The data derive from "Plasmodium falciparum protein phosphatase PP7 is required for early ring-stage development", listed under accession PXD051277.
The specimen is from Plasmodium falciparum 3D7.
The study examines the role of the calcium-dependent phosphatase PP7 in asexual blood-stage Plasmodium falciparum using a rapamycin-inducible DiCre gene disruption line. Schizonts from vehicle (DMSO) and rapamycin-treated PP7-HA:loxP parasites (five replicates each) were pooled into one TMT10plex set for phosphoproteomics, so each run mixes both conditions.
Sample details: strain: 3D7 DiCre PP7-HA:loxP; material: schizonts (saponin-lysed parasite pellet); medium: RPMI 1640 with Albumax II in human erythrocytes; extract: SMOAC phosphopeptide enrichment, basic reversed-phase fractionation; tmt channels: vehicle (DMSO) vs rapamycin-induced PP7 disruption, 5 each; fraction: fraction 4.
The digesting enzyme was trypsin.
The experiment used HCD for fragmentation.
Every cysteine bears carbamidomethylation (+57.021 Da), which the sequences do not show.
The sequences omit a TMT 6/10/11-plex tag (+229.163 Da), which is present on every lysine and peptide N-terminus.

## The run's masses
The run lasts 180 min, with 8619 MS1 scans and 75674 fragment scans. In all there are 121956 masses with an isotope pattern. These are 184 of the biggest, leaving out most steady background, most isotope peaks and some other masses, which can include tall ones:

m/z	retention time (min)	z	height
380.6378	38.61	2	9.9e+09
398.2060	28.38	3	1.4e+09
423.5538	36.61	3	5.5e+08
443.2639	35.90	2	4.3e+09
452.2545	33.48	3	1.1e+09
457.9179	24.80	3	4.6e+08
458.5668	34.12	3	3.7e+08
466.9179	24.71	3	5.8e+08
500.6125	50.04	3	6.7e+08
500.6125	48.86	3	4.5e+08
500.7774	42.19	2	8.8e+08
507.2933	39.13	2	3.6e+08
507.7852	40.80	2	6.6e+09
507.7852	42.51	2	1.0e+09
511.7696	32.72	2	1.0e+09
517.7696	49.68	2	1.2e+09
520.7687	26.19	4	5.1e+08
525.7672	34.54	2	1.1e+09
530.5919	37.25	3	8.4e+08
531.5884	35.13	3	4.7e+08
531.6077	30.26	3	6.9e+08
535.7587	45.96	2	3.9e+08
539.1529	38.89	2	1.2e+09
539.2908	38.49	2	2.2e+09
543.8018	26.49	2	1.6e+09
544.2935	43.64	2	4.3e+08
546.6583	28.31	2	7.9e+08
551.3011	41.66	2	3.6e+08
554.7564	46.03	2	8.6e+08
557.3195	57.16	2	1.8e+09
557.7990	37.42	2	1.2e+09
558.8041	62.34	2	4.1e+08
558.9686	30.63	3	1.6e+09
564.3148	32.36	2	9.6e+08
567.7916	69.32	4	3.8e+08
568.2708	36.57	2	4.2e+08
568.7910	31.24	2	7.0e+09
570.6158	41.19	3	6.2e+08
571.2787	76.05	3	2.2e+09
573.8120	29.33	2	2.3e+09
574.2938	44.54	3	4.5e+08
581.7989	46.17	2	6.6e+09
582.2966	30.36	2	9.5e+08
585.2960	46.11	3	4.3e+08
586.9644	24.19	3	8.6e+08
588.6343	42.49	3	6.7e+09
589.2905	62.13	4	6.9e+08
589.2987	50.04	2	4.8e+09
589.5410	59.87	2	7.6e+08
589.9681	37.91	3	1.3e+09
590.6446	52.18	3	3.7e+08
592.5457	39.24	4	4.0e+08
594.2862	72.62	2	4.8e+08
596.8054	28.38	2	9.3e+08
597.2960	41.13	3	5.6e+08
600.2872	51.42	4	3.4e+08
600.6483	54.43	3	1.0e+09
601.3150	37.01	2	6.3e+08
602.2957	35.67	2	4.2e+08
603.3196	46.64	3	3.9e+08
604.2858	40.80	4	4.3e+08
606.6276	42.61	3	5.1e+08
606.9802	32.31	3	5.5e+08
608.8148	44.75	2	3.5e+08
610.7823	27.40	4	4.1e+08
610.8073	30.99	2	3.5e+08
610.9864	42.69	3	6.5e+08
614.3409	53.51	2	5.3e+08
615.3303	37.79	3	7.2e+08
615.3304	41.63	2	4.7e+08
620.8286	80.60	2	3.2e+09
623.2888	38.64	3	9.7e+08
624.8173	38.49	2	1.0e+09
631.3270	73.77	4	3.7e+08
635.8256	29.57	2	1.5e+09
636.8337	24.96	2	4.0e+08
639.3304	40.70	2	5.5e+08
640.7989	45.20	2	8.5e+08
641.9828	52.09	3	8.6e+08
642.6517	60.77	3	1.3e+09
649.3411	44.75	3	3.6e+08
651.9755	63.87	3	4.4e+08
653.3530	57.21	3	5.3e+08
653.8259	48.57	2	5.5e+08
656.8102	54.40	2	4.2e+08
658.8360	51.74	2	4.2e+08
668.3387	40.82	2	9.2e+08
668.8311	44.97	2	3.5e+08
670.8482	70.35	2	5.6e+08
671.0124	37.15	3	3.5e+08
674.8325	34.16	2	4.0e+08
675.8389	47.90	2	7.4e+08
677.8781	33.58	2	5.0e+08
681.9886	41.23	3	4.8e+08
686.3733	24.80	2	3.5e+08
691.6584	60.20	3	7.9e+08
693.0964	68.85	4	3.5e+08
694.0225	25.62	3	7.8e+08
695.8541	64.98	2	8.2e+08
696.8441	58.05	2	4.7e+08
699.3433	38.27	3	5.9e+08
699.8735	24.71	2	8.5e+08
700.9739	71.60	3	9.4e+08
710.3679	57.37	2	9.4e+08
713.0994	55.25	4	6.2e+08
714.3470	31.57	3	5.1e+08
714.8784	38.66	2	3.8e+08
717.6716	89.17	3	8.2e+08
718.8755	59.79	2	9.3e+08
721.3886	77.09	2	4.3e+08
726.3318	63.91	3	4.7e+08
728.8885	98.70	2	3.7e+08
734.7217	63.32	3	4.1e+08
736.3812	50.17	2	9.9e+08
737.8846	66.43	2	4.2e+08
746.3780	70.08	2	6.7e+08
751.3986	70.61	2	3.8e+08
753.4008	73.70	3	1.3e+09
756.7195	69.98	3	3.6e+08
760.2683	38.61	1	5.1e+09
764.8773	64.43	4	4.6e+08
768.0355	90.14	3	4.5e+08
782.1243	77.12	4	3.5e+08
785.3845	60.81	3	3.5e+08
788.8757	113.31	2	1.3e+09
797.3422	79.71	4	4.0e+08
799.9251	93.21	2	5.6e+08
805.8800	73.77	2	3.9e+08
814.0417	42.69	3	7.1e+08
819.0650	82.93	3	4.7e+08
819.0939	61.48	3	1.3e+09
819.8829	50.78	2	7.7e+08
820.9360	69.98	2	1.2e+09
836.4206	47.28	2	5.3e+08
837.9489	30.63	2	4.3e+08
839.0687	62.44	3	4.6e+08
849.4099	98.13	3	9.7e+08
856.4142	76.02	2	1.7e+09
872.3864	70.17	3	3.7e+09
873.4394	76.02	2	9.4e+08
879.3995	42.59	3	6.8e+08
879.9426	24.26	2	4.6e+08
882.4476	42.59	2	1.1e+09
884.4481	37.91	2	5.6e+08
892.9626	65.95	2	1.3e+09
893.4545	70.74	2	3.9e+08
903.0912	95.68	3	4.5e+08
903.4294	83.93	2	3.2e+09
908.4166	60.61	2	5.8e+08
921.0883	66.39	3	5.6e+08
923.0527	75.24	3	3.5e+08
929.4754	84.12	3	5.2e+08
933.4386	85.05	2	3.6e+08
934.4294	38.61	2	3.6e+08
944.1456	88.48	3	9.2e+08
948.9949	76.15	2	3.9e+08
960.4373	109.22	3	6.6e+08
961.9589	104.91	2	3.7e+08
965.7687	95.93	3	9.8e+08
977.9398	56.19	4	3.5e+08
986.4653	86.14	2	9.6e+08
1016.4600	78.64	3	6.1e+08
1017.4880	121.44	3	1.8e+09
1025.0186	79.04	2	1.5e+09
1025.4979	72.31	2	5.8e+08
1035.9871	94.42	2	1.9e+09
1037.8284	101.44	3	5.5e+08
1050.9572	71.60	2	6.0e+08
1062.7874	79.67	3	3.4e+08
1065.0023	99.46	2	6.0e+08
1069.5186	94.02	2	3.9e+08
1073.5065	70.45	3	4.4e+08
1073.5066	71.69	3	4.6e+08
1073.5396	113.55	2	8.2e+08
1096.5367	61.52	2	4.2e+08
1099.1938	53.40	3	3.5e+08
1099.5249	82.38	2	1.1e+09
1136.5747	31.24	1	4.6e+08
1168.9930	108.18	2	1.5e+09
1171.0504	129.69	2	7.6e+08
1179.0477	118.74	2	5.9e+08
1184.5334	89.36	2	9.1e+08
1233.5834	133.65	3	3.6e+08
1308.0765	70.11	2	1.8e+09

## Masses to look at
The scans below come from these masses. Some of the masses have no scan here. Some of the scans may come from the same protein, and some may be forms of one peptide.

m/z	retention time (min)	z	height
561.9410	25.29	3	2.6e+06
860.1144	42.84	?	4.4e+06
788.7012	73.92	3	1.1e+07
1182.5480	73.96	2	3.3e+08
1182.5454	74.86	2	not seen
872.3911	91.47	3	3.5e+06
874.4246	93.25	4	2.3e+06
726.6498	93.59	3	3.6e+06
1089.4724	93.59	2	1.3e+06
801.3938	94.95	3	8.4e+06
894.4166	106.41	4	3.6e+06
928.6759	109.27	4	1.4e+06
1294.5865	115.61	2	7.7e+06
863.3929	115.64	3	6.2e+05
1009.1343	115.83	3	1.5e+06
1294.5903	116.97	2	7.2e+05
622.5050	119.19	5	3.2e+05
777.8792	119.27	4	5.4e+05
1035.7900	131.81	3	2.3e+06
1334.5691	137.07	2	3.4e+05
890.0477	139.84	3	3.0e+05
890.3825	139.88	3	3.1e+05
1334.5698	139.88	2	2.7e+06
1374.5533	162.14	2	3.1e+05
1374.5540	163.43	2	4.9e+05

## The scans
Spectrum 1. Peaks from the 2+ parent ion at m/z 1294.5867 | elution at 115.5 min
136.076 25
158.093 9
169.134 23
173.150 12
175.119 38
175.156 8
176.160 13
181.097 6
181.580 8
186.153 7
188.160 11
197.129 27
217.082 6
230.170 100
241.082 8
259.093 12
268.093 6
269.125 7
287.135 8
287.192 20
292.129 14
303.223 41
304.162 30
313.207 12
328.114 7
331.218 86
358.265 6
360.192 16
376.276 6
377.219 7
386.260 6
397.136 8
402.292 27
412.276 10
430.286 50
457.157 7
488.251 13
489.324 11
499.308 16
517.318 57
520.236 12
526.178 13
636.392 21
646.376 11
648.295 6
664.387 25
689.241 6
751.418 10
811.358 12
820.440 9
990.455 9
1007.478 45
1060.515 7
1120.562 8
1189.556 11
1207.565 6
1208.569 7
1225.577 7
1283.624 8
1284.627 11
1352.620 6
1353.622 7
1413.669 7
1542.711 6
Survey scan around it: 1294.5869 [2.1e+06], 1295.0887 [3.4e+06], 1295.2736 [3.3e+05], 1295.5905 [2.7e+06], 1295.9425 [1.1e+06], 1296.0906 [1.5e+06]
First choice: TVSFSS[Phospho]EEEYIPVYQSEER
Match confidence: fairly confident, 95%
Annotation: whole tag at 230.170 | b1 at 331.218 | b3 at 517.318 | b2 at 430.286 | y8 at 1007.478 | a1 at 303.223 | y1 at 175.119 | y2 at 304.162 | internal PV at 197.129 | a2 at 402.292 | imm(Y) at 136.076 | b4 at 664.387 | internal PV-CO at 169.134 | a4 at 636.392 | b3-H2O at 499.308 | internal PVY at 360.192 | internal YQ at 292.129 | internal PVYQ at 488.251 | y6 at 811.358 | y4 at 520.236 | internal EE at 259.093 | a3 at 489.324 | b4-H2O at 646.376 | y10 isotope at 1284.627 | b2-H2O at 412.276 | b5 at 751.418 | y8-NH3 at 990.455 | y1-NH3 at 158.093 | b6-H3PO4 at 820.440 | y10 at 1283.624 | y2-NH3 at 287.135 | internal EE-H2O at 241.082 | y9 at 1120.562 | b9-H3PO4 isotope at 1208.569 | y5 at 648.295 | b9-H3PO4 at 1207.565 | internal SE at 217.082

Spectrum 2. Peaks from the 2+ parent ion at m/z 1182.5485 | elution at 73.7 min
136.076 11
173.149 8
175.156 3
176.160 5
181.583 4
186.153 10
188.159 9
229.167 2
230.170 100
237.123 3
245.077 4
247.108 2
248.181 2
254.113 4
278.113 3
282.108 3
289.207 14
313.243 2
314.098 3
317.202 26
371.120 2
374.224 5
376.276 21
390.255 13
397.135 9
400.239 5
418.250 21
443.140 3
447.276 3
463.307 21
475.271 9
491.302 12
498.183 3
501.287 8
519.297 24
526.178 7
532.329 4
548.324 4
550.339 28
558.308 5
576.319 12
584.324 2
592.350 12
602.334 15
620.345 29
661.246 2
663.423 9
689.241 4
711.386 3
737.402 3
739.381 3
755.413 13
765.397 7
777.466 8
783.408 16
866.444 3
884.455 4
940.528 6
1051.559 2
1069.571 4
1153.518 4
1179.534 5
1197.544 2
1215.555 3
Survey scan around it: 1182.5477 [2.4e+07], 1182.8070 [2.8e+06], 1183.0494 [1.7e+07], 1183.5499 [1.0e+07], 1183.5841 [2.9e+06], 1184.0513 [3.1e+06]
First choice: STTTYTS[Phospho]EDEYNISSK
Match confidence: fairly confident, 95%
Annotation: whole tag at 230.170 | b4 at 620.345 | y3 at 550.339 | b1 at 317.202 | b3 at 519.297 | y2 at 463.307 | y1 at 376.276 | b2 at 418.250 | b5 at 783.408 | b4-H2O at 602.334 | a1 at 289.207 | a5 at 755.413 | a2 at 390.255 | a4 at 592.350 | a3 at 491.302 | imm(Y) at 136.076 | y4 at 663.423 | b3-H2O at 501.287 | y5 at 777.466 | b5-H2O at 765.397 | y6 at 940.528 | b2-H2O at 400.239 | b6 at 884.455 | internal ED at 245.077 | y7 at 1069.571 | y3-H2O at 532.329 | internal YN at 278.113 | b6-H2O at 866.444 | y7-H2O at 1051.559 | b9-H3PO4 at 1197.544

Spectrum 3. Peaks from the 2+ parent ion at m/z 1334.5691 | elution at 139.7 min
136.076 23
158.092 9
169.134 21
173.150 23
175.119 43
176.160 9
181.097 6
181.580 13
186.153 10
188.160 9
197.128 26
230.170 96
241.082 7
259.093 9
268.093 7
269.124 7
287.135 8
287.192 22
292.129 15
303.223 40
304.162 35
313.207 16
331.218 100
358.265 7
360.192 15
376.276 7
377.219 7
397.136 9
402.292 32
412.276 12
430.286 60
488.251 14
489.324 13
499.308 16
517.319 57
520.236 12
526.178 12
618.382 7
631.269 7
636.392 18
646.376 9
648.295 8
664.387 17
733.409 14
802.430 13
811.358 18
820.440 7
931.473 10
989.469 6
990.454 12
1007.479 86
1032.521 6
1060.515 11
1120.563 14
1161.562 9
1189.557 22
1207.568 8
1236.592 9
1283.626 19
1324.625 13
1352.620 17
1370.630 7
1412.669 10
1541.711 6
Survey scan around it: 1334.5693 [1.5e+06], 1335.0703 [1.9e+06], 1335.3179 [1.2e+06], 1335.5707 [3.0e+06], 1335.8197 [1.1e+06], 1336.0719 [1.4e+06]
Against scan 1, this peptide measures about 79.96 Da heavier. Recurring here: that scan's y1, y2, y4, y5, y6, y8, y9 and y10.
First choice: TVSFS[Phospho]S[Phospho]EEEYIPVYQSEER
Match confidence: fairly confident, 95%
Annotation: b1 at 331.218 | whole tag at 230.170 | y8 at 1007.479 | b2 at 430.286 | b3 at 517.319 | y1 at 175.119 | a1 at 303.223 | y2 at 304.162 | a2 at 402.292 | internal PV at 197.128 | imm(Y) at 136.076 | internal PV-CO at 169.134 | y10 at 1283.626 | a4 at 636.392 | y6 at 811.358 | b4 at 664.387 | b3-H2O at 499.308 | internal PVY at 360.192 | internal YQ at 292.129 | internal PVYQ at 488.251 | y9 at 1120.563 | b5-H3PO4 at 733.409 | a3 at 489.324 | y4 at 520.236 | y8-NH3 at 990.454 | b2-H2O at 412.276 | y11 at 1412.669 | y1-NH3 at 158.092 | internal EE at 259.093 | b4-H2O at 646.376 | y5 at 648.295 | y2-NH3 at 287.135 | y5-NH3 at 631.269 | internal EE-H2O at 241.082 | y12 at 1541.711 | y8-H2O at 989.469

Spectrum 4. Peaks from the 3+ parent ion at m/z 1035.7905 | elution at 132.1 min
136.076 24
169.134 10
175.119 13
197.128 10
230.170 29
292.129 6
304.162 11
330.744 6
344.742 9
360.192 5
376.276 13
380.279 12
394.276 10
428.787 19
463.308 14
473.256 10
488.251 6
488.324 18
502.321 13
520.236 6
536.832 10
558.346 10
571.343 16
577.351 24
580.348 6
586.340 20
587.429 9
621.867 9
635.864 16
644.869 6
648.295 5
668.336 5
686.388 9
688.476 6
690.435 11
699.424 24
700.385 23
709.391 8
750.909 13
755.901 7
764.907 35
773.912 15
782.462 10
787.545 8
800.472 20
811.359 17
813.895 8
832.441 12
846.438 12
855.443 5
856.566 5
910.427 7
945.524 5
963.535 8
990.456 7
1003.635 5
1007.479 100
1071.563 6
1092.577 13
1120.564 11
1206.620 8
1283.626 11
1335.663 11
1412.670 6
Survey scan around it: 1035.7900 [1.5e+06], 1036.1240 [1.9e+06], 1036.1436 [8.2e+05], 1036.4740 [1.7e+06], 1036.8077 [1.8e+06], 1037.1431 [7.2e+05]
Compared with scan 3, this peptide measures about 437.23 Da heavier. Recurring here: scan 3's y2, y4, y5, y6, y8, y9, y10 and y11.
First choice: KTVS[Phospho]FS[Phospho]S[Phospho]EEEYIPVYQSEER
Match confidence: confident, 98%
Annotation: y8 at 1007.479 | whole tag at 230.170 | imm(Y) at 136.076 | b4-H3PO4^2 at 428.787 | y6 at 811.359 | b5-H3PO4^2 at 502.321 | y1 at 175.119 | y9 at 1120.564 | y10 at 1283.626 | y2 at 304.162 | b3^2 at 394.276 | b1 at 587.429 | b2^2 at 344.742 | b3 at 787.545 | y7 at 910.427 | y8-NH3 at 990.456 | y11 at 1412.670 | y4 at 520.236 | b2 at 688.476 | internal PVYQ at 488.251 | y5 at 648.295 | internal PVY at 360.192 | b5-H3PO4 at 1003.635 | b4-H3PO4 at 856.566

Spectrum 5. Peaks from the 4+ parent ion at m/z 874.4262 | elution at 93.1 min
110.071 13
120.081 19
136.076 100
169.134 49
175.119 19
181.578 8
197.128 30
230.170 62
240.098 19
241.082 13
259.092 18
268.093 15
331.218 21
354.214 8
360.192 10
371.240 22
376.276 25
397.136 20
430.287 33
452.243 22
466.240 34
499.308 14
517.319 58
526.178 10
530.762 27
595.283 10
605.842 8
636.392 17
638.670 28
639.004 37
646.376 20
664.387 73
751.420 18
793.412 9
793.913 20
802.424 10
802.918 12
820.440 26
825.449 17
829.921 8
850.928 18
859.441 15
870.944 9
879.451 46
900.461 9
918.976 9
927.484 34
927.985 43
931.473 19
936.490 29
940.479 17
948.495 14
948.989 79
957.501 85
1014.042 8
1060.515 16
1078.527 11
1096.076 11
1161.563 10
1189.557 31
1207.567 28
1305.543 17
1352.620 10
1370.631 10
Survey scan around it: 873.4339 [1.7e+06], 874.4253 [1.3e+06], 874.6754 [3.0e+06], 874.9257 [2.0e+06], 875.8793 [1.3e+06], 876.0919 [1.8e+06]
Against scan 3, this peptide measures about 826.55 Da heavier. Recurring here: that scan's b1, b2, b3, b4 and y1.
First choice: TVSFSS[Phospho]EEEYIPVYQSEERVNNARPVR
Match confidence: fairly confident, 95%
Annotation: imm(Y) at 136.076 | y16^2 at 957.501 | y16-NH3^2 at 948.989 | b4 at 664.387 | whole tag at 230.170 | b3 at 517.319 | internal PV-CO at 169.134 | y16^3 isotope at 639.004 | b2 at 430.287 | internal PV at 197.128 | y16^3 at 638.670 | b9-H3PO4 at 1207.567 | b6-H3PO4 at 820.440 | y3 at 371.240 | b1 at 331.218 | b4-H2O at 646.376 | y1 at 175.119 | imm(F) at 120.081 | b5 at 751.420 | internal EE at 259.092 | y14-NH3^2 at 850.928 | a4 at 636.392 | b9 at 1305.543 | y14^2 at 859.441 | b3-H2O at 499.308 | y16-H2O^2 at 948.495 | internal EE-H2O at 241.082 | b8-H3PO4 at 1078.527 | internal PVY at 360.192 | b10-H3PO4 at 1370.631 | y15-NH3^2 at 900.461 | y10^2 at 605.842 | y17^2 at 1014.042 | y3-NH3 at 354.214

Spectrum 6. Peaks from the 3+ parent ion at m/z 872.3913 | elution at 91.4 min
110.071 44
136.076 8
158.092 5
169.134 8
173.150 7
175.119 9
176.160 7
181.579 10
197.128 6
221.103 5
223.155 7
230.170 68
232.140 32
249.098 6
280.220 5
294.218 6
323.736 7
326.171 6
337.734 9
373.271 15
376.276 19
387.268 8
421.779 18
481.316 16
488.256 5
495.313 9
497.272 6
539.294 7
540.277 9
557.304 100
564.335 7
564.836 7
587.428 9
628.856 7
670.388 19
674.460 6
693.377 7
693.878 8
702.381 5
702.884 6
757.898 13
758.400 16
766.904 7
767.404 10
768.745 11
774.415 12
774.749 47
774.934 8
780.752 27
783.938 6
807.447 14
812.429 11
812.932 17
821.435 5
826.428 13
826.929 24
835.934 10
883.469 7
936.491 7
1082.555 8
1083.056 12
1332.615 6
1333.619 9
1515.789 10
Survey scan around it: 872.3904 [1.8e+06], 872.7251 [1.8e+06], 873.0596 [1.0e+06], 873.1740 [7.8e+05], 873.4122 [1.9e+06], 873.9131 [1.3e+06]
First choice: KSVS[Phospho]FS[Phospho]S[Phospho]EEEHIPVEGR
Match confidence: confident, 98%
Annotation: y5 at 557.304 | whole tag at 230.170 | imm(H) at 110.071 | y2 at 232.140 | y6 at 670.388 | b4-H3PO4^2 at 421.779 | y7 at 807.447 | b2^2 at 337.734 | y5-NH3 at 540.277 | y1 at 175.119 | b5-H3PO4^2 at 495.313 | b1 at 587.428 | b3^2 at 387.268 | y8 at 936.491 | y5-H2O at 539.294 | internal PVE at 326.171 | b1^2 at 294.218 | b2 at 674.460 | y1-NH3 at 158.092

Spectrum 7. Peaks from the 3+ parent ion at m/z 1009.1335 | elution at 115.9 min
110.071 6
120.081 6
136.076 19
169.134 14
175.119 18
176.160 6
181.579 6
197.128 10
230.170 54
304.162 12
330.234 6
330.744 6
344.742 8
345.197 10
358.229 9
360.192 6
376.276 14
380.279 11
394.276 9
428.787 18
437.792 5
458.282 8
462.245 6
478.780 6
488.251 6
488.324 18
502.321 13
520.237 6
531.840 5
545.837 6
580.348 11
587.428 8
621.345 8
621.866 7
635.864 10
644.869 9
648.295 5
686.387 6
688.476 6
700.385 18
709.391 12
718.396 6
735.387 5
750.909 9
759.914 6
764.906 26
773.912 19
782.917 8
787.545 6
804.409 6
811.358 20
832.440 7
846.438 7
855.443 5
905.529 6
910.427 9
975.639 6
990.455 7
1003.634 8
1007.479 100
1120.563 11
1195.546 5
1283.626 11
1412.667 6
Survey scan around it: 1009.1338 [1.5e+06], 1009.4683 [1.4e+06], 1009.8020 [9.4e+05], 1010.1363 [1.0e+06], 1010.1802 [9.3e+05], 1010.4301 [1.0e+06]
Compared with scan 4, this peptide measures about 79.97 Da lighter. The peaks in common include that scan's y4, y5, y6, y7, y8, y9, y10 and y11.
First choice: KTVS[Phospho]FSS[Phospho]EEEYIPVYQSEER
Match confidence: tentative, 55%
Not ruled out: KTVS[Phospho]FSSEEEY[Phospho]IPVYQSEER (tentative, 40%)
Same sequence; the site is what is uncertain.
Annotation for the leading candidate: y8 at 1007.479 | whole tag at 230.170 | y6 at 811.358 | imm(Y) at 136.076 | y1 at 175.119 | b4-H3PO4^2 at 428.787 | internal PV-CO at 169.134 | b5-H3PO4^2 at 502.321 | y2 at 304.162 | y10 at 1283.626 | y9 at 1120.563 | internal PV at 197.128 | y7 at 910.427 | b3^2 at 394.276 | b1 at 587.428 | b2^2 at 344.742 | b5-H3PO4 at 1003.634 | y8-NH3 at 990.455 | internal PVY at 360.192 | y4 at 520.237 | b2 at 688.476 | y11 at 1412.667 | b6-H3PO4^2 at 545.837 | b3 at 787.545 | imm(F) at 120.081 | internal PVYQ at 488.251 | y5 at 648.295

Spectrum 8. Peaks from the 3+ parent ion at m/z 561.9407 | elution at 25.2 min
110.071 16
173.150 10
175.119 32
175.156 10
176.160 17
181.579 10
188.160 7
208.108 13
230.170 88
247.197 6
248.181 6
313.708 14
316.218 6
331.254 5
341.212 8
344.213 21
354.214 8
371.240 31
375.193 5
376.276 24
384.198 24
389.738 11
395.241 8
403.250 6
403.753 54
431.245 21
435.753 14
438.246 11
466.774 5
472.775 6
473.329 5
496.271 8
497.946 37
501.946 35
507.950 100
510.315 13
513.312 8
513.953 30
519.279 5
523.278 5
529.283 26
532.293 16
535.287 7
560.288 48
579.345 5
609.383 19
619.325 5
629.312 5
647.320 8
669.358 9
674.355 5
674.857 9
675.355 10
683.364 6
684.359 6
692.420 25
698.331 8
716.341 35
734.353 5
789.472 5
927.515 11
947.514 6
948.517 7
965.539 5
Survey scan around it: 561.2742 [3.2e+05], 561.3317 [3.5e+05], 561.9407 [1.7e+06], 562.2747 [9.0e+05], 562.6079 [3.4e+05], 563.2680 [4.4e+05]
First choice: NSESS[Phospho]PM[Oxidation]VRPVR
Match confidence: confident, 98%
Annotation: whole tag at 230.170 | y7-CH4SO^2 at 403.753 | b3 at 560.288 | b5-H3PO4 at 716.341 | y1 at 175.119 | y3 at 371.240 | parent-H3PO4^3 at 529.283 | b2 at 431.245 | b1 at 344.213 | y5-NH3 at 609.383 | a3 at 532.293 | y5^2 at 313.708 | y7^2 at 435.753 | y4-NH3 at 510.315 | y3-NH3 at 354.214 | b4 at 647.320 | a2 at 403.250 | a1 at 316.218 | b4-H2O at 629.312 | a4 at 619.325

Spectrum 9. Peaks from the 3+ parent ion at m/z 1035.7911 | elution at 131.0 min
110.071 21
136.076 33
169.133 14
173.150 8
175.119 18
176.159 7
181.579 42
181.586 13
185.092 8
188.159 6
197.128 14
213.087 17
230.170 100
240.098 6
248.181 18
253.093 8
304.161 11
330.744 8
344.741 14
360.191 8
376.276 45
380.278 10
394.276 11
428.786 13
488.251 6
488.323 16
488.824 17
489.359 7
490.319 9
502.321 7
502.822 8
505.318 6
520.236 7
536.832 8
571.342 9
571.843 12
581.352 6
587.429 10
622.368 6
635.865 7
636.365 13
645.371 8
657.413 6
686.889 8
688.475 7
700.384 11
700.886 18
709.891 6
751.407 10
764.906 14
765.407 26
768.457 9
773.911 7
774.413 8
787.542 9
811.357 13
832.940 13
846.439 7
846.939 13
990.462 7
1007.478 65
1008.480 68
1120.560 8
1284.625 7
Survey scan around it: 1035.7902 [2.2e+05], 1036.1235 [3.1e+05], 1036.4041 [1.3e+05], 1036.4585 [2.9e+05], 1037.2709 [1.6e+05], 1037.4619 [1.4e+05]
First choice: KTVS[Phospho]FSS[Phospho]EEEY[Phospho]IPVYQSEER
Match confidence: tentative, 40%
Not ruled out: KTVS[Phospho]FS[Phospho]SEEEY[Phospho]IPVYQSEER (doubtful, 35%); KTVS[Phospho]FS[Phospho]S[Phospho]EEEYIPVYQSEER (doubtful, 25%)
Same sequence; the site is what is uncertain.
Annotation for the leading candidate: whole tag at 230.170 | y8 isotope at 1008.480 | y8 at 1007.478 | imm(Y) at 136.076 | y1 at 175.119 | b2^2 at 344.741 | y6 at 811.357 | b4-H3PO4^2 at 428.786 | y2 at 304.161 | b3^2 at 394.276 | b1 at 587.429 | b3 at 787.542 | b5-H3PO4^2 isotope at 502.822 | y9 at 1120.560 | internal PVY at 360.191 | y4 at 520.236 | b2 at 688.475 | b5-H3PO4^2 at 502.321 | internal PVYQ at 488.251

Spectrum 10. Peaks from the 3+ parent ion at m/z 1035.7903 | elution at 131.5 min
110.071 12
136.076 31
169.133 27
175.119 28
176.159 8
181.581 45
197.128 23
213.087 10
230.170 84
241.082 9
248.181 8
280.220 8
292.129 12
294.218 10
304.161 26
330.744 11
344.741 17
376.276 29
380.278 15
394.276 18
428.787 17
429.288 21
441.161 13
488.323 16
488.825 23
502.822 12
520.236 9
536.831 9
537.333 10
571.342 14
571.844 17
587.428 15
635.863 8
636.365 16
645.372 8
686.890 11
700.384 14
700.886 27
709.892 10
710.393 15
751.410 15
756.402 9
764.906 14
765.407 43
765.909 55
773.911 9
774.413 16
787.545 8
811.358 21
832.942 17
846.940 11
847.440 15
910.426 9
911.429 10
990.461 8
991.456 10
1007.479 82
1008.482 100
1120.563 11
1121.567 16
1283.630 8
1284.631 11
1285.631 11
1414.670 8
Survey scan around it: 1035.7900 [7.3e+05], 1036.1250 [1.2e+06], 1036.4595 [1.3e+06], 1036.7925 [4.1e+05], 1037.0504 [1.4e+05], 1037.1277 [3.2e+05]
The same precursor as scan 4. Recurring here: scan 4's y1, y2, y4, y6, y7, y8, y9 and y10.
First choice: KTVS[Phospho]FS[Phospho]S[Phospho]EEEYIPVYQSEER
Match confidence: fairly confident, 90%
Annotation: y8 isotope at 1008.482 | whole tag at 230.170 | y8 at 1007.479 | imm(Y) at 136.076 | y1 at 175.119 | y2 at 304.161 | y6 at 811.358 | b3^2 at 394.276 | b2^2 at 344.741 | b4-H3PO4^2 at 428.787 | b1 at 587.428 | y10 2nd isotope at 1285.631 | y10 isotope at 1284.631 | y9 at 1120.563 | y8-NH3 isotope at 991.456 | y7 isotope at 911.429 | b1^2 at 294.218 | y4 at 520.236 | y7 at 910.426 | b3 at 787.545 | y8-NH3 at 990.461 | y10 at 1283.630

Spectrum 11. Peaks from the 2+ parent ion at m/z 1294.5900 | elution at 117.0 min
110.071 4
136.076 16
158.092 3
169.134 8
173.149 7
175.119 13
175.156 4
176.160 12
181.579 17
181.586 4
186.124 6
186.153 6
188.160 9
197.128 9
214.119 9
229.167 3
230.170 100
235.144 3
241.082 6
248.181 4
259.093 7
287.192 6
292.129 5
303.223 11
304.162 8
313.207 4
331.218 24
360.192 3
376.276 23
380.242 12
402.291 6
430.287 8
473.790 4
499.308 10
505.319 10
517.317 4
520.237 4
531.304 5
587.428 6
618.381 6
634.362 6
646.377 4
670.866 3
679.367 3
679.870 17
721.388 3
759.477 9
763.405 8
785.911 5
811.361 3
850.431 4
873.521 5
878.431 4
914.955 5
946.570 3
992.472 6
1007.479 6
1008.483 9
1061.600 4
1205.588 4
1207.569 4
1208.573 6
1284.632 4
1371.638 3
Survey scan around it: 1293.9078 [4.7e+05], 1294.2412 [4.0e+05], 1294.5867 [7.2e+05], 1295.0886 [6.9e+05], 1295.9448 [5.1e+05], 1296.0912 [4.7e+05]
First choice: TVSFS[Phospho]SEEEYIPVYQSEER
Match confidence: tentative, 40%
Not ruled out: TVSFSS[Phospho]EEEYIPVYQSEER (doubtful, 35%); TVS[Phospho]FSSEEEYIPVYQSEER (doubtful, 20%)
Same sequence; the site is what is uncertain.
Annotation for the leading candidate: whole tag at 230.170 | b1 at 331.218 | imm(Y) at 136.076 | y1 at 175.119 | a1 at 303.223 | b3-H2O at 499.308 | y2 at 304.162 | b2 at 430.287 | y8 at 1007.479 | a2 at 402.291 | b9-H3PO4 isotope at 1208.573 | b9-H3PO4 at 1207.569 | y4 at 520.237 | b4-H2O at 646.377 | b3 at 517.317 | internal PVY at 360.192 | y6 at 811.361 | y1-NH3 at 158.092

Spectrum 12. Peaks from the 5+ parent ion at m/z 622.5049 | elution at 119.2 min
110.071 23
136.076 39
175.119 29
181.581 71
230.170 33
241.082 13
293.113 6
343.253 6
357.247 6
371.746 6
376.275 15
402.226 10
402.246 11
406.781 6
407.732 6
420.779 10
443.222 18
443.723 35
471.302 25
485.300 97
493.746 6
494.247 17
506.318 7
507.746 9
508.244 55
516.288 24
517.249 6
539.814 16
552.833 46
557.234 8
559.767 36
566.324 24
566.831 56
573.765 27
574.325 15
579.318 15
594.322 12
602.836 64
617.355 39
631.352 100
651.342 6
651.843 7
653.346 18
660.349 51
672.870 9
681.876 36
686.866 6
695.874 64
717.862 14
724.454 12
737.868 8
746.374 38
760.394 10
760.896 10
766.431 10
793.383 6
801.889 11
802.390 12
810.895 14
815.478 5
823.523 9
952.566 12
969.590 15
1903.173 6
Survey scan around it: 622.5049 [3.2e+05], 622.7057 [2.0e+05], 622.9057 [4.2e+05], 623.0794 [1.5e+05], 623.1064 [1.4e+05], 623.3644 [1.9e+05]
First choice: LLREVEYEEEGDDGS[Phospho]GVRLHNNIR
Match confidence: confident, 99%
Annotation: b8^2 at 631.352 | b6^2 at 485.300 | y11-H3PO4^2 at 602.836 | b9^2 at 695.874 | b7^2 at 566.831 | y12-H3PO4^2 at 660.349 | imm(Y) at 136.076 | y14-H3PO4^2 at 746.374 | whole tag at 230.170 | y1 at 175.119 | y4 at 516.288 | imm(H) at 110.071 | y5 at 653.346 | y9^2 at 539.814 | y10-H3PO4^2 at 574.325 | b6 at 969.590 | y15-H3PO4^2 at 810.895 | y13-H3PO4^2 at 717.862 | b6-NH3 at 952.566 | b4-NH3 at 724.454 | y3 at 402.246 | b10^2 isotope at 760.896 | y6 at 766.431 | b5^2 at 420.779 | b10^2 at 760.394 | b5-NH3 at 823.523 | internal VRLH at 506.318 | b9-H2O^2 at 686.866 | b1 at 343.253 | internal EY at 293.113

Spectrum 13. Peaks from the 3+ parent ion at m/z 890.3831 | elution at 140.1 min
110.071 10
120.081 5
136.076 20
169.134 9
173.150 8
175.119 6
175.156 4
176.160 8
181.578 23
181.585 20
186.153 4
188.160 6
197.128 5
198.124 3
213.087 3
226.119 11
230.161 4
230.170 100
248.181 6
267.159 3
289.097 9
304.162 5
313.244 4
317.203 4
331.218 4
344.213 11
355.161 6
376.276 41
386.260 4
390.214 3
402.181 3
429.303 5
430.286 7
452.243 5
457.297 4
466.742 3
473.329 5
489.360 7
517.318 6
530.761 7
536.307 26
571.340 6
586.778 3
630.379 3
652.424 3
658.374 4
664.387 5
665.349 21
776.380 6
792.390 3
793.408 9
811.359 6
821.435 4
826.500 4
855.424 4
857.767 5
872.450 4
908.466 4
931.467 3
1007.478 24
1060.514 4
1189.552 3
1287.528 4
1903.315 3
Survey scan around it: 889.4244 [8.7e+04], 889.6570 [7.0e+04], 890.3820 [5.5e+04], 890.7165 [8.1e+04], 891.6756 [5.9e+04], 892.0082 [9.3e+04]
First choice: TVSFS[Phospho]S[Phospho]EEEYIPVYQSEER isolated at M+1
Match confidence: leaning, 65%
Not ruled out: TVSFSS[Phospho]EEEY[Phospho]IPVYQSEER isolated at M+1 (doubtful, 10%); TVSFS[Phospho]SEEEY[Phospho]IPVYQSEER isolated at M+1 (doubtful, 10%); something unlisted (doubtful, 15%)
Same sequence; the site is what is uncertain.
Annotation for the leading candidate: whole tag at 230.170 | y8 at 1007.478 | imm(Y) at 136.076 | b2 at 430.286 | y6 at 811.359 | y1 at 175.119 | b3 at 517.318 | imm(F) at 120.081 | b4 at 664.387 | y2 at 304.162 | b1 at 331.218 | b9-H3PO4 at 1287.528

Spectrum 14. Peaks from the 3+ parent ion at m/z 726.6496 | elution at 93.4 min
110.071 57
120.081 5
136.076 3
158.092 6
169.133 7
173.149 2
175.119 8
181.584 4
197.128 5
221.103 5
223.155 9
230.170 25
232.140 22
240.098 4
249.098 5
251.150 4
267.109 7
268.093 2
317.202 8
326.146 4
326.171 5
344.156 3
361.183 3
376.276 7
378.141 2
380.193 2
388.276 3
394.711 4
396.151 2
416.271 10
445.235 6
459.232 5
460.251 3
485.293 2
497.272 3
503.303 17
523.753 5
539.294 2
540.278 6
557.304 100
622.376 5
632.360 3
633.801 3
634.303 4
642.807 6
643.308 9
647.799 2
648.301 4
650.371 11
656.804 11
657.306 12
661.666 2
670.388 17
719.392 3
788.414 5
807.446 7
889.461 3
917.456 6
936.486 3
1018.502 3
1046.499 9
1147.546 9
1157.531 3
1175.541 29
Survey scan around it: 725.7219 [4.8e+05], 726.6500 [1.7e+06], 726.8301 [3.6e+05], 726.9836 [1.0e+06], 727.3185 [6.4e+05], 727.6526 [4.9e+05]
Compared with scan 6, this peptide measures about 437.23 Da lighter. Shared peaks include that scan's y1, y2, y5, y6, y7 and y8.
First choice: SVSFS[Phospho]S[Phospho]EEEHIPVEGR
Match confidence: confident, 99%
Annotation: y5 at 557.304 | imm(H) at 110.071 | whole tag at 230.170 | y2 at 232.140 | y6 at 670.388 | b3 at 503.303 | b4 at 650.371 | b2 at 416.271 | internal HI-CO at 223.155 | b1 at 317.202 | y1 at 175.119 | internal EH at 267.109 | y7 at 807.446 | internal PV-CO at 169.133 | y5-NH3 at 540.278 | y1-NH3 at 158.092 | imm(F) at 120.081 | a4 at 622.376 | internal EH-H2O at 249.098 | internal PVE at 326.171 | internal PV at 197.128 | internal HI at 251.150 | a2 at 388.276 | y3 at 361.183 | b4-H2O at 632.360 | b5-H3PO4 at 719.392 | y8 at 936.486 | y4 at 460.251 | y3-NH3 at 344.156 | internal EEH-H2O at 378.141 | b3-H2O at 485.293 | y5-H2O at 539.294 | internal EEH at 396.151 | internal EHI at 380.193

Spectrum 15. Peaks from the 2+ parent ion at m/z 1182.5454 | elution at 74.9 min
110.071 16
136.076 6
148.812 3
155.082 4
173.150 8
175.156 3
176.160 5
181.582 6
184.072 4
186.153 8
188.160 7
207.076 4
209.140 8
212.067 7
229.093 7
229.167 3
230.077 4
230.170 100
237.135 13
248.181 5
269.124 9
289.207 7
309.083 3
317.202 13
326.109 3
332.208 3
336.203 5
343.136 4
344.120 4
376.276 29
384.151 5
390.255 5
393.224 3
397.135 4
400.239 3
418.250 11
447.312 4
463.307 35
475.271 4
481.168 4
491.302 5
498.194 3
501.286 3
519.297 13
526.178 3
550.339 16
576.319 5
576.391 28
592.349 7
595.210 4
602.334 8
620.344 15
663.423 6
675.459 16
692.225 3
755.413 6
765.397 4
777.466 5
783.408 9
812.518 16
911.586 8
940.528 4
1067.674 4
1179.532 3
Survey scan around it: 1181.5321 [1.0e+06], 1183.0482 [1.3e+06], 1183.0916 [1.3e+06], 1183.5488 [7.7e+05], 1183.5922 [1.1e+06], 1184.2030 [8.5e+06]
The same precursor as scan 2. A modification may sit on another residue here, which would move the fragments between the two sites. Shared peaks include that scan's b4, b5, y1, y2, y3, y4, y5 and y6.
First choice: STTTYT[Phospho]SEDEYNISSK
Match confidence: tentative, 50%
Not ruled out: STTTYTS[Phospho]EDEYNISSK (tentative, 45%)
Same sequence; the site is what is uncertain.
Annotation for the leading candidate: whole tag at 230.170 | y2 at 463.307 | y1 at 376.276 | y3 at 550.339 | b4 at 620.344 | b3 at 519.297 | b1 at 317.202 | b2 at 418.250 | b5 at 783.408 | b4-H2O at 602.334 | a4 at 592.349 | a1 at 289.207 | y4 at 663.423 | a5 at 755.413 | imm(Y) at 136.076 | a3 at 491.302 | y5 at 777.466 | a2 at 390.255 | b5-H2O at 765.397 | y6 at 940.528 | b3-H2O at 501.286 | b2-H2O at 400.239

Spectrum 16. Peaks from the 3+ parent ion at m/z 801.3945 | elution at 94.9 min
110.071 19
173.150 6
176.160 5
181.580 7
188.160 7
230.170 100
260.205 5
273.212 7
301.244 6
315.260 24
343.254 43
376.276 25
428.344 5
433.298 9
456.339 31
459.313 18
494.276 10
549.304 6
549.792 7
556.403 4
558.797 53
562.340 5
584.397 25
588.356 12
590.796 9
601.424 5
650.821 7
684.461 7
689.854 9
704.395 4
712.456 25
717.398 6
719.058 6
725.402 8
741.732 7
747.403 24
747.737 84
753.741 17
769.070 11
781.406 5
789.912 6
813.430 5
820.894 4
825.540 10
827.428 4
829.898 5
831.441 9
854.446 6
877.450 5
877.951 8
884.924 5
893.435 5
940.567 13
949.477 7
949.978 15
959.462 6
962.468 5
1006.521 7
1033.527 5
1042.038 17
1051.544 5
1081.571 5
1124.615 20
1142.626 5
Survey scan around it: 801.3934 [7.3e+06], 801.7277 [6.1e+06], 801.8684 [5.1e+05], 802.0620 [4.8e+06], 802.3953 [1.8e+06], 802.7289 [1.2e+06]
First choice: LLQQIDS[Phospho]DERNEEM[Oxidation]K
Match confidence: confident, 99%
Annotation: whole tag at 230.170 | y7-CH4SO^2 at 558.797 | b1 at 343.254 | b2 at 456.339 | b4 at 712.456 | b3 at 584.397 | y1 at 376.276 | a1 at 315.260 | b8-H3PO4 at 1124.615 | y2-CH4SO at 459.313 | b6 at 940.567 | y3-CH4SO at 588.356 | b5 at 825.540 | y7^2 at 590.796 | y5-CH4SO at 831.441 | a4 at 684.461 | y4-CH4SO at 717.398 | y6-H2O at 1033.527 | y6 at 1051.544 | a2 at 428.344 | a3 at 556.403

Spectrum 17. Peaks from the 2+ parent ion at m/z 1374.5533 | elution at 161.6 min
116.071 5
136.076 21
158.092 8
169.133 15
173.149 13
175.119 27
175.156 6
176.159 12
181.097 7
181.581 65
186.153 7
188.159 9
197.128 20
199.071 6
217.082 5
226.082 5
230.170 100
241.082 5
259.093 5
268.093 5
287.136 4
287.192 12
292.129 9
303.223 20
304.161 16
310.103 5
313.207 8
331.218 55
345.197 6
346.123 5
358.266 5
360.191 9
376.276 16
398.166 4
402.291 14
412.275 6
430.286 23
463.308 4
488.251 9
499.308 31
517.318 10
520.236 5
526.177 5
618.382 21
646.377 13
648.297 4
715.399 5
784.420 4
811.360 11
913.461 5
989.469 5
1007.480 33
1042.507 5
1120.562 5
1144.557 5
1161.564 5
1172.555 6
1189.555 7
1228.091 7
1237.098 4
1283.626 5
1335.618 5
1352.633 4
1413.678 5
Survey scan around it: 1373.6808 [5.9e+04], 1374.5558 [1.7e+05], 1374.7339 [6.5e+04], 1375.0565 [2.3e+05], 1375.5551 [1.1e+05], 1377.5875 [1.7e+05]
Relative to scan 3, the neutral mass is about 79.97 Da heavier. Shared peaks include that scan's y1, y2, y4, y5, y6, y8, y9 and y10.
First choice: TVS[Phospho]FS[Phospho]S[Phospho]EEEYIPVYQSEER
Match confidence: fairly confident, 90%
Annotation: whole tag at 230.170 | b1 at 331.218 | y8 at 1007.480 | b3-H3PO4 at 499.308 | y1 at 175.119 | b2 at 430.286 | imm(Y) at 136.076 | a1 at 303.223 | y2 at 304.161 | a2 at 402.291 | b4-H3PO4 at 646.377 | y6 at 811.360 | internal PVYQ at 488.251 | internal PVY at 360.191 | y1-NH3 at 158.092 | b2-H2O at 412.275 | y9 at 1120.562 | y4 at 520.236 | y8-H2O at 989.469 | y10 at 1283.626 | internal SEE at 346.123 | y5 at 648.297 | y2-NH3 at 287.136

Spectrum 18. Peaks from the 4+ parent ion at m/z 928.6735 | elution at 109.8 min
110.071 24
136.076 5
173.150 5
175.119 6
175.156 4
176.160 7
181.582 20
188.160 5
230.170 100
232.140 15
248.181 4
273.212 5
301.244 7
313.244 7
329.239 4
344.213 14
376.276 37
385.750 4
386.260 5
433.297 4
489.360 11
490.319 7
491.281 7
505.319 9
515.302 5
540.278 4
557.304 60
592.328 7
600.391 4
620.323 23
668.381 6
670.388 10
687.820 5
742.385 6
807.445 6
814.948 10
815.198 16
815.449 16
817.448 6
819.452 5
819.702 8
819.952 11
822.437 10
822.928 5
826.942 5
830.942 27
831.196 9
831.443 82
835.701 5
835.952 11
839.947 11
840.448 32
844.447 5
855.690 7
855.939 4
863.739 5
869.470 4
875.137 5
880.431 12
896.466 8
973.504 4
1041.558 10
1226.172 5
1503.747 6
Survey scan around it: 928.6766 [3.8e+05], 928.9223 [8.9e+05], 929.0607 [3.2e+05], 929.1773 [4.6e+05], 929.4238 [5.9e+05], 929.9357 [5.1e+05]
Relative to scan 6, this peptide measures about 1096.51 Da heavier. Shared peaks include that scan's y1, y2, y5, y6 and y7.
First choice: VGELM[Oxidation]NKKS[Phospho]VS[Phospho]FS[Phospho]S[Phospho]EEEHIPVEGR
Match confidence: leaning, 65%
Not ruled out: something unlisted (doubtful, 35%)
Annotation: whole tag at 230.170 | y5 at 557.304 | imm(H) at 110.071 | y2 at 232.140 | y6 at 670.388 | a1 at 301.244 | y1 at 175.119 | y7 at 807.445 | b3 at 515.302 | b2 at 386.260 | b1 at 329.239 | y5-NH3 at 540.278

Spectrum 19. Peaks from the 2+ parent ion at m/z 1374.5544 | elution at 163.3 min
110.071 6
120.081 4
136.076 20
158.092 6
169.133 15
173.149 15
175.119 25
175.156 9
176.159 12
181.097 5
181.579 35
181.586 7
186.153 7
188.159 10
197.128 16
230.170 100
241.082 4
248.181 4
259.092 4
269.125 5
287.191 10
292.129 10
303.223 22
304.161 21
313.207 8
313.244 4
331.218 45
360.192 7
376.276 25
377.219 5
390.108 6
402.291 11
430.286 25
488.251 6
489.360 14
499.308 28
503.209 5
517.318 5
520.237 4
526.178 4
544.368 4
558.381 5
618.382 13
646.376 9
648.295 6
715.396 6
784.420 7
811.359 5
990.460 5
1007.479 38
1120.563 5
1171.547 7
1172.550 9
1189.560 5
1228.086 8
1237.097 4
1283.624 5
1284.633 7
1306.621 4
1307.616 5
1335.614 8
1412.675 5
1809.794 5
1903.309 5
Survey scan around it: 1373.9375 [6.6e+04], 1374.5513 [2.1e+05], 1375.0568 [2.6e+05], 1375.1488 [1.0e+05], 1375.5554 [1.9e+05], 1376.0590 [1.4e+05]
Same precursor as scan 17, but 2 min later. Shared peaks include scan 17's y1, y2, y4, y5, y6, y8, y9 and y10.
First choice: TVS[Phospho]FS[Phospho]S[Phospho]EEEYIPVYQSEER
Match confidence: leaning, 80%
Not ruled out: something unlisted (doubtful, 20%)
Annotation: whole tag at 230.170 | b1 at 331.218 | y8 at 1007.479 | b3-H3PO4 at 499.308 | y1 at 175.119 | b2 at 430.286 | a1 at 303.223 | y2 at 304.161 | imm(Y) at 136.076 | a2 at 402.291 | b4-H3PO4 at 646.376 | internal PVY at 360.192 | y10 isotope at 1284.633 | internal PVYQ at 488.251 | y5 at 648.295 | y1-NH3 at 158.092 | y8-NH3 at 990.460 | y6 at 811.359 | y9 at 1120.563 | y11 at 1412.675 | y10 at 1283.624 | y4-NH3 at 503.209 | y4 at 520.237 | imm(F) at 120.081

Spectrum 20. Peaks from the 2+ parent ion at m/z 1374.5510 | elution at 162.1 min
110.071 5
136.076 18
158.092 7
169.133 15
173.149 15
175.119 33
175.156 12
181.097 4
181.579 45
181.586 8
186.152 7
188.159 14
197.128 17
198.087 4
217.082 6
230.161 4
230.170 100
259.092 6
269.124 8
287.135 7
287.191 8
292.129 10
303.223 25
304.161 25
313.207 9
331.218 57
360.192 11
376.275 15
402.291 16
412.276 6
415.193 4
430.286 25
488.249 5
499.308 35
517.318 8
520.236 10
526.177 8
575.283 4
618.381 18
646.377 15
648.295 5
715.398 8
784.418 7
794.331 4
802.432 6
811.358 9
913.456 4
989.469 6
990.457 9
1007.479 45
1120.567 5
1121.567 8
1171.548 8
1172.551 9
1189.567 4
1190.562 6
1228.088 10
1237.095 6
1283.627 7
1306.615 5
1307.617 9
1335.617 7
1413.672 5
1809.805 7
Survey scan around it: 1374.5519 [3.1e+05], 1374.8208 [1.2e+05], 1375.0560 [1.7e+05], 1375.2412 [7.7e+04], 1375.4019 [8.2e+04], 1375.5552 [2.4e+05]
The same precursor as scan 17. Recurring here: that scan's y1, y2, y4, y5, y6, y8, y9 and y10.
First choice: TVS[Phospho]FS[Phospho]S[Phospho]EEEYIPVYQSEER
Match confidence: leaning, 80%
Not ruled out: something unlisted (doubtful, 20%)
Annotation: whole tag at 230.170 | b1 at 331.218 | y8 at 1007.479 | b3-H3PO4 at 499.308 | y1 at 175.119 | a1 at 303.223 | b2 at 430.286 | y2 at 304.161 | imm(Y) at 136.076 | internal PV at 197.128 | a2 at 402.291 | internal PV-CO at 169.133 | b4-H3PO4 at 646.377 | internal PVY at 360.192 | internal YQ at 292.129 | y4 at 520.236 | y8-NH3 at 990.457 | y6 at 811.358 | y2-NH3 at 287.135 | y1-NH3 at 158.092 | y10 at 1283.627 | b2-H2O at 412.276 | internal EE at 259.092 | y8-H2O at 989.469 | internal SE at 217.082 | y9 at 1120.567 | internal PVYQ at 488.249 | y5 at 648.295 | y3-H2O at 415.193 | y6-NH3 at 794.331 | internal PVYQS at 575.283

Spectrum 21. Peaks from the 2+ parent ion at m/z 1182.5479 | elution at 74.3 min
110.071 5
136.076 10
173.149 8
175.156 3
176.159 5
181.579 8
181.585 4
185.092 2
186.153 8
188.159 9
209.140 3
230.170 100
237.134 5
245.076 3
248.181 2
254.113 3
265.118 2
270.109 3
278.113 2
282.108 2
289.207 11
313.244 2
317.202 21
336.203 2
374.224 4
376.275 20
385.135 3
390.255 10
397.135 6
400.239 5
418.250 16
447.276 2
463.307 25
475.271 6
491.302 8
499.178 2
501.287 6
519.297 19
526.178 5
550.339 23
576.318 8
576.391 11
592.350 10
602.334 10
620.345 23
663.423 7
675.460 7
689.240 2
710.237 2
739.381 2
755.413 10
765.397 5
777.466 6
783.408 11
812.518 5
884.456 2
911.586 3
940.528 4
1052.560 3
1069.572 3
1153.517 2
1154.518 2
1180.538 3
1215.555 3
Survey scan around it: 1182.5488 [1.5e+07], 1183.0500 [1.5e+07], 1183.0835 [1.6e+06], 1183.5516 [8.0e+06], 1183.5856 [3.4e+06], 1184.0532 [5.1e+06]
Same precursor as scan 2. Shared peaks include scan 2's b6, y1, y2, y3, y4, y5, y6 and y7.
First choice: STTTYTS[Phospho]EDEYNISSK
Match confidence: fairly confident, 95%
Annotation: whole tag at 230.170 | y2 at 463.307 | b4 at 620.345 | y3 at 550.339 | b1 at 317.202 | y1 at 376.275 | b3 at 519.297 | b2 at 418.250 | a1 at 289.207 | b5 at 783.408 | a4 at 592.350 | a2 at 390.255 | imm(Y) at 136.076 | a5 at 755.413 | b4-H2O at 602.334 | a3 at 491.302 | y4 at 663.423 | y5 at 777.466 | b3-H2O at 501.287 | b5-H2O at 765.397 | b2-H2O at 400.239 | y6 at 940.528 | y7 at 1069.572 | internal ED at 245.076 | internal TY at 265.118 | b6 at 884.456 | internal YN at 278.113

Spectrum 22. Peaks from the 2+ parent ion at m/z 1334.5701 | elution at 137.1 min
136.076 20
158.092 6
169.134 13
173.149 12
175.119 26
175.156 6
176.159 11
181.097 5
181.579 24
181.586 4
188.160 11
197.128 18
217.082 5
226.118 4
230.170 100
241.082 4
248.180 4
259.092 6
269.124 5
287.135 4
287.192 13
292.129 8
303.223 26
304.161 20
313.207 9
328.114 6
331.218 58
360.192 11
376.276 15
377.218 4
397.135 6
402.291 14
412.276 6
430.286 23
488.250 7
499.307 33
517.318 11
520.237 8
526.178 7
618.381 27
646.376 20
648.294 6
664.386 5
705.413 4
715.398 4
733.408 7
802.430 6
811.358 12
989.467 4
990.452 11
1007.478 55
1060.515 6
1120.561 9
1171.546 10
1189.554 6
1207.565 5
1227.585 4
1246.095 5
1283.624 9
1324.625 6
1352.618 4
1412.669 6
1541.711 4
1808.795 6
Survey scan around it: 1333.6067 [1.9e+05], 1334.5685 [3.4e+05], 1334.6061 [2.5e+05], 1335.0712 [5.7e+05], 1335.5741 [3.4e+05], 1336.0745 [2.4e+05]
Same precursor as scan 3, but 3 min earlier. Recurring here: that scan's y4, y5, y6, y8, y9, y10, y11 and y12.
First choice: TVSFS[Phospho]S[Phospho]EEEYIPVYQSEER
Match confidence: fairly confident, 95%
Annotation: whole tag at 230.170 | b1 at 331.218 | y8 at 1007.478 | b3-H2O at 499.307 | y1 at 175.119 | a1 at 303.223 | b2 at 430.286 | b4-H2O at 646.376 | imm(Y) at 136.076 | y2 at 304.161 | internal PV at 197.128 | a2 at 402.291 | internal PV-CO at 169.134 | y6 at 811.358 | b3 at 517.318 | internal PVY at 360.192 | y8-NH3 at 990.452 | y9 at 1120.561 | y10 at 1283.624 | y4 at 520.237 | internal YQ at 292.129 | internal PVYQ at 488.250 | b5-H3PO4 at 733.408 | y11 at 1412.669 | y5 at 648.294 | b2-H2O at 412.276 | y1-NH3 at 158.092 | internal EE at 259.092 | internal SE at 217.082 | b4 at 664.386 | y2-NH3 at 287.135 | internal EE-H2O at 241.082 | y8-H2O at 989.467 | y12 at 1541.711

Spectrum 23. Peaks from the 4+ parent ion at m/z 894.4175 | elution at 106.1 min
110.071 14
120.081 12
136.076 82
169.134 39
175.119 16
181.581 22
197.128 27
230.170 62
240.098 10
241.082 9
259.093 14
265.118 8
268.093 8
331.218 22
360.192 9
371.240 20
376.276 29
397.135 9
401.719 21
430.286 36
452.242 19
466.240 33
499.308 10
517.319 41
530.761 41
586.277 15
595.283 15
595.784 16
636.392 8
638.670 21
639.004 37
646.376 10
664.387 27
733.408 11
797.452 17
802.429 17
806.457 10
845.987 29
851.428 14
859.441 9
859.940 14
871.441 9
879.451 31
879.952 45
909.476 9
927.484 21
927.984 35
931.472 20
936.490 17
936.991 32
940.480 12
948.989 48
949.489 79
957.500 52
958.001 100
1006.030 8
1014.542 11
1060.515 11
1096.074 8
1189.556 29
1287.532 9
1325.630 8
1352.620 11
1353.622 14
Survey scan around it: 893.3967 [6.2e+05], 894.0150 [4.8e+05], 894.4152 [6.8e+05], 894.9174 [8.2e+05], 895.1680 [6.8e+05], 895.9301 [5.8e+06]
Compared with scan 5, this peptide measures about 79.97 Da heavier. Recurring here: scan 5's b2, b3, b4, y1, y3, y14^2, y16^2 and y16^3.
First choice: TVSFS[Phospho]S[Phospho]EEEYIPVYQSEERVNNARPVR
Match confidence: tentative, 60%
Not ruled out: TVSFS[Phospho]SEEEY[Phospho]IPVYQSEERVNNARPVR (doubtful, 20%); TVSFSS[Phospho]EEEY[Phospho]IPVYQSEERVNNARPVR (doubtful, 5%)
Same sequence; the site is what is uncertain.
Annotation for the leading candidate: y16^2 isotope at 958.001 | imm(Y) at 136.076 | y16-NH3^2 isotope at 949.489 | whole tag at 230.170 | y16^2 at 957.500 | y16-NH3^2 at 948.989 | b3 at 517.319 | y16^3 isotope at 639.004 | b2 at 430.286 | b4 at 664.387 | b1 at 331.218 | y16^3 at 638.670 | y3 at 371.240 | y1 at 175.119 | y14^2 isotope at 859.940 | imm(F) at 120.081 | b5-H3PO4 at 733.408 | b3-H2O at 499.308 | b4-H2O at 646.376 | b9-H3PO4 at 1287.532 | internal PVY at 360.192 | y14^2 at 859.441 | a4 at 636.392

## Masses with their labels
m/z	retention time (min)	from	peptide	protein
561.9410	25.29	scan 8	NSESS[Phospho]PM[Oxidation]VRPVR	Ribosome quality control complex subunit 2 (A0A144A0J9)
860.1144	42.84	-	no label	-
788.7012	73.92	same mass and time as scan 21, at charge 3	STTTYTS[Phospho]EDEYNISSK	Ribosome quality control complex subunit 2 (A0A144A0J9)
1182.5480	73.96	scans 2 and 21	STTTYTS[Phospho]EDEYNISSK	Ribosome quality control complex subunit 2 (A0A144A0J9)
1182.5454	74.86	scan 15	STTTYT[Phospho]SEDEYNISSK (site uncertain)	Ribosome quality control complex subunit 2 (A0A144A0J9)
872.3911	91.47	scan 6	KSVS[Phospho]FS[Phospho]S[Phospho]EEEHIPVEGR	Ribosome quality control complex subunit 2 (A0A144A0J9)
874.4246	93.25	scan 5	TVSFSS[Phospho]EEEYIPVYQSEERVNNARPVR	Ribosome quality control complex subunit 2 (A0A144A0J9)
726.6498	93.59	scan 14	SVSFS[Phospho]S[Phospho]EEEHIPVEGR	Ribosome quality control complex subunit 2 (A0A144A0J9)
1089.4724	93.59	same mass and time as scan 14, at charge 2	SVSFS[Phospho]S[Phospho]EEEHIPVEGR	Ribosome quality control complex subunit 2 (A0A144A0J9)
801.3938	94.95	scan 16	LLQQIDS[Phospho]DERNEEM[Oxidation]K	Ribosome quality control complex subunit 2 (A0A144A0J9)
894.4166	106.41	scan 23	TVSFS[Phospho]S[Phospho]EEEYIPVYQSEERVNNARPVR (site uncertain)	Ribosome quality control complex subunit 2 (A0A144A0J9)
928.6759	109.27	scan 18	VGELM[Oxidation]NKKS[Phospho]VS[Phospho]FS[Phospho]S[Phospho]EEEHIPVEGR (uncertain)	Ribosome quality control complex subunit 2 (A0A144A0J9), if the peptide is right
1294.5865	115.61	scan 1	TVSFSS[Phospho]EEEYIPVYQSEER	Ribosome quality control complex subunit 2 (A0A144A0J9)
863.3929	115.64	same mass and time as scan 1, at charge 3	TVSFSS[Phospho]EEEYIPVYQSEER	Ribosome quality control complex subunit 2 (A0A144A0J9)
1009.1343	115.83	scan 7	KTVS[Phospho]FSS[Phospho]EEEYIPVYQSEER (site uncertain)	Ribosome quality control complex subunit 2 (A0A144A0J9)
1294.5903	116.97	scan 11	TVSFS[Phospho]SEEEYIPVYQSEER (site uncertain)	Ribosome quality control complex subunit 2 (A0A144A0J9)
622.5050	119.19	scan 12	LLREVEYEEEGDDGS[Phospho]GVRLHNNIR	Ribosome quality control complex subunit 2 (A0A144A0J9)
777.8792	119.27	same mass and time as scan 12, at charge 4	LLREVEYEEEGDDGS[Phospho]GVRLHNNIR	Ribosome quality control complex subunit 2 (A0A144A0J9)
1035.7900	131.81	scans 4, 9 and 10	KTVS[Phospho]FS[Phospho]S[Phospho]EEEYIPVYQSEER	Ribosome quality control complex subunit 2 (A0A144A0J9)
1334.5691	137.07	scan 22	TVSFS[Phospho]S[Phospho]EEEYIPVYQSEER	Ribosome quality control complex subunit 2 (A0A144A0J9)
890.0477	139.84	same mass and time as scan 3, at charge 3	TVSFS[Phospho]S[Phospho]EEEYIPVYQSEER	Ribosome quality control complex subunit 2 (A0A144A0J9)
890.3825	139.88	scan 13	TVSFS[Phospho]S[Phospho]EEEYIPVYQSEER isolated at M+1 (site uncertain)	Ribosome quality control complex subunit 2 (A0A144A0J9)
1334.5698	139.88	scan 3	TVSFS[Phospho]S[Phospho]EEEYIPVYQSEER	Ribosome quality control complex subunit 2 (A0A144A0J9)
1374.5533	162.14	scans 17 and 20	TVS[Phospho]FS[Phospho]S[Phospho]EEEYIPVYQSEER	Ribosome quality control complex subunit 2 (A0A144A0J9)
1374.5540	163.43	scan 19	TVS[Phospho]FS[Phospho]S[Phospho]EEEYIPVYQSEER (uncertain)	Ribosome quality control complex subunit 2 (A0A144A0J9), if the peptide is right

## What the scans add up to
- Scans 1, 2, 3, 4, 5, 6, 7, 8, 9, 10, 11, 12, 13, 14, 15, 16, 17, 21, 22 and 23: 9 peptides of Ribosome quality control complex subunit 2 (PF3D7_1202600, A0A144A0J9). These scans cover residues 1548-1562, 1586-1613, 1628-1651, 1658-1685 and 1778-1794 of its 2180 residues. Scans 18, 19 and 20 may belong here too.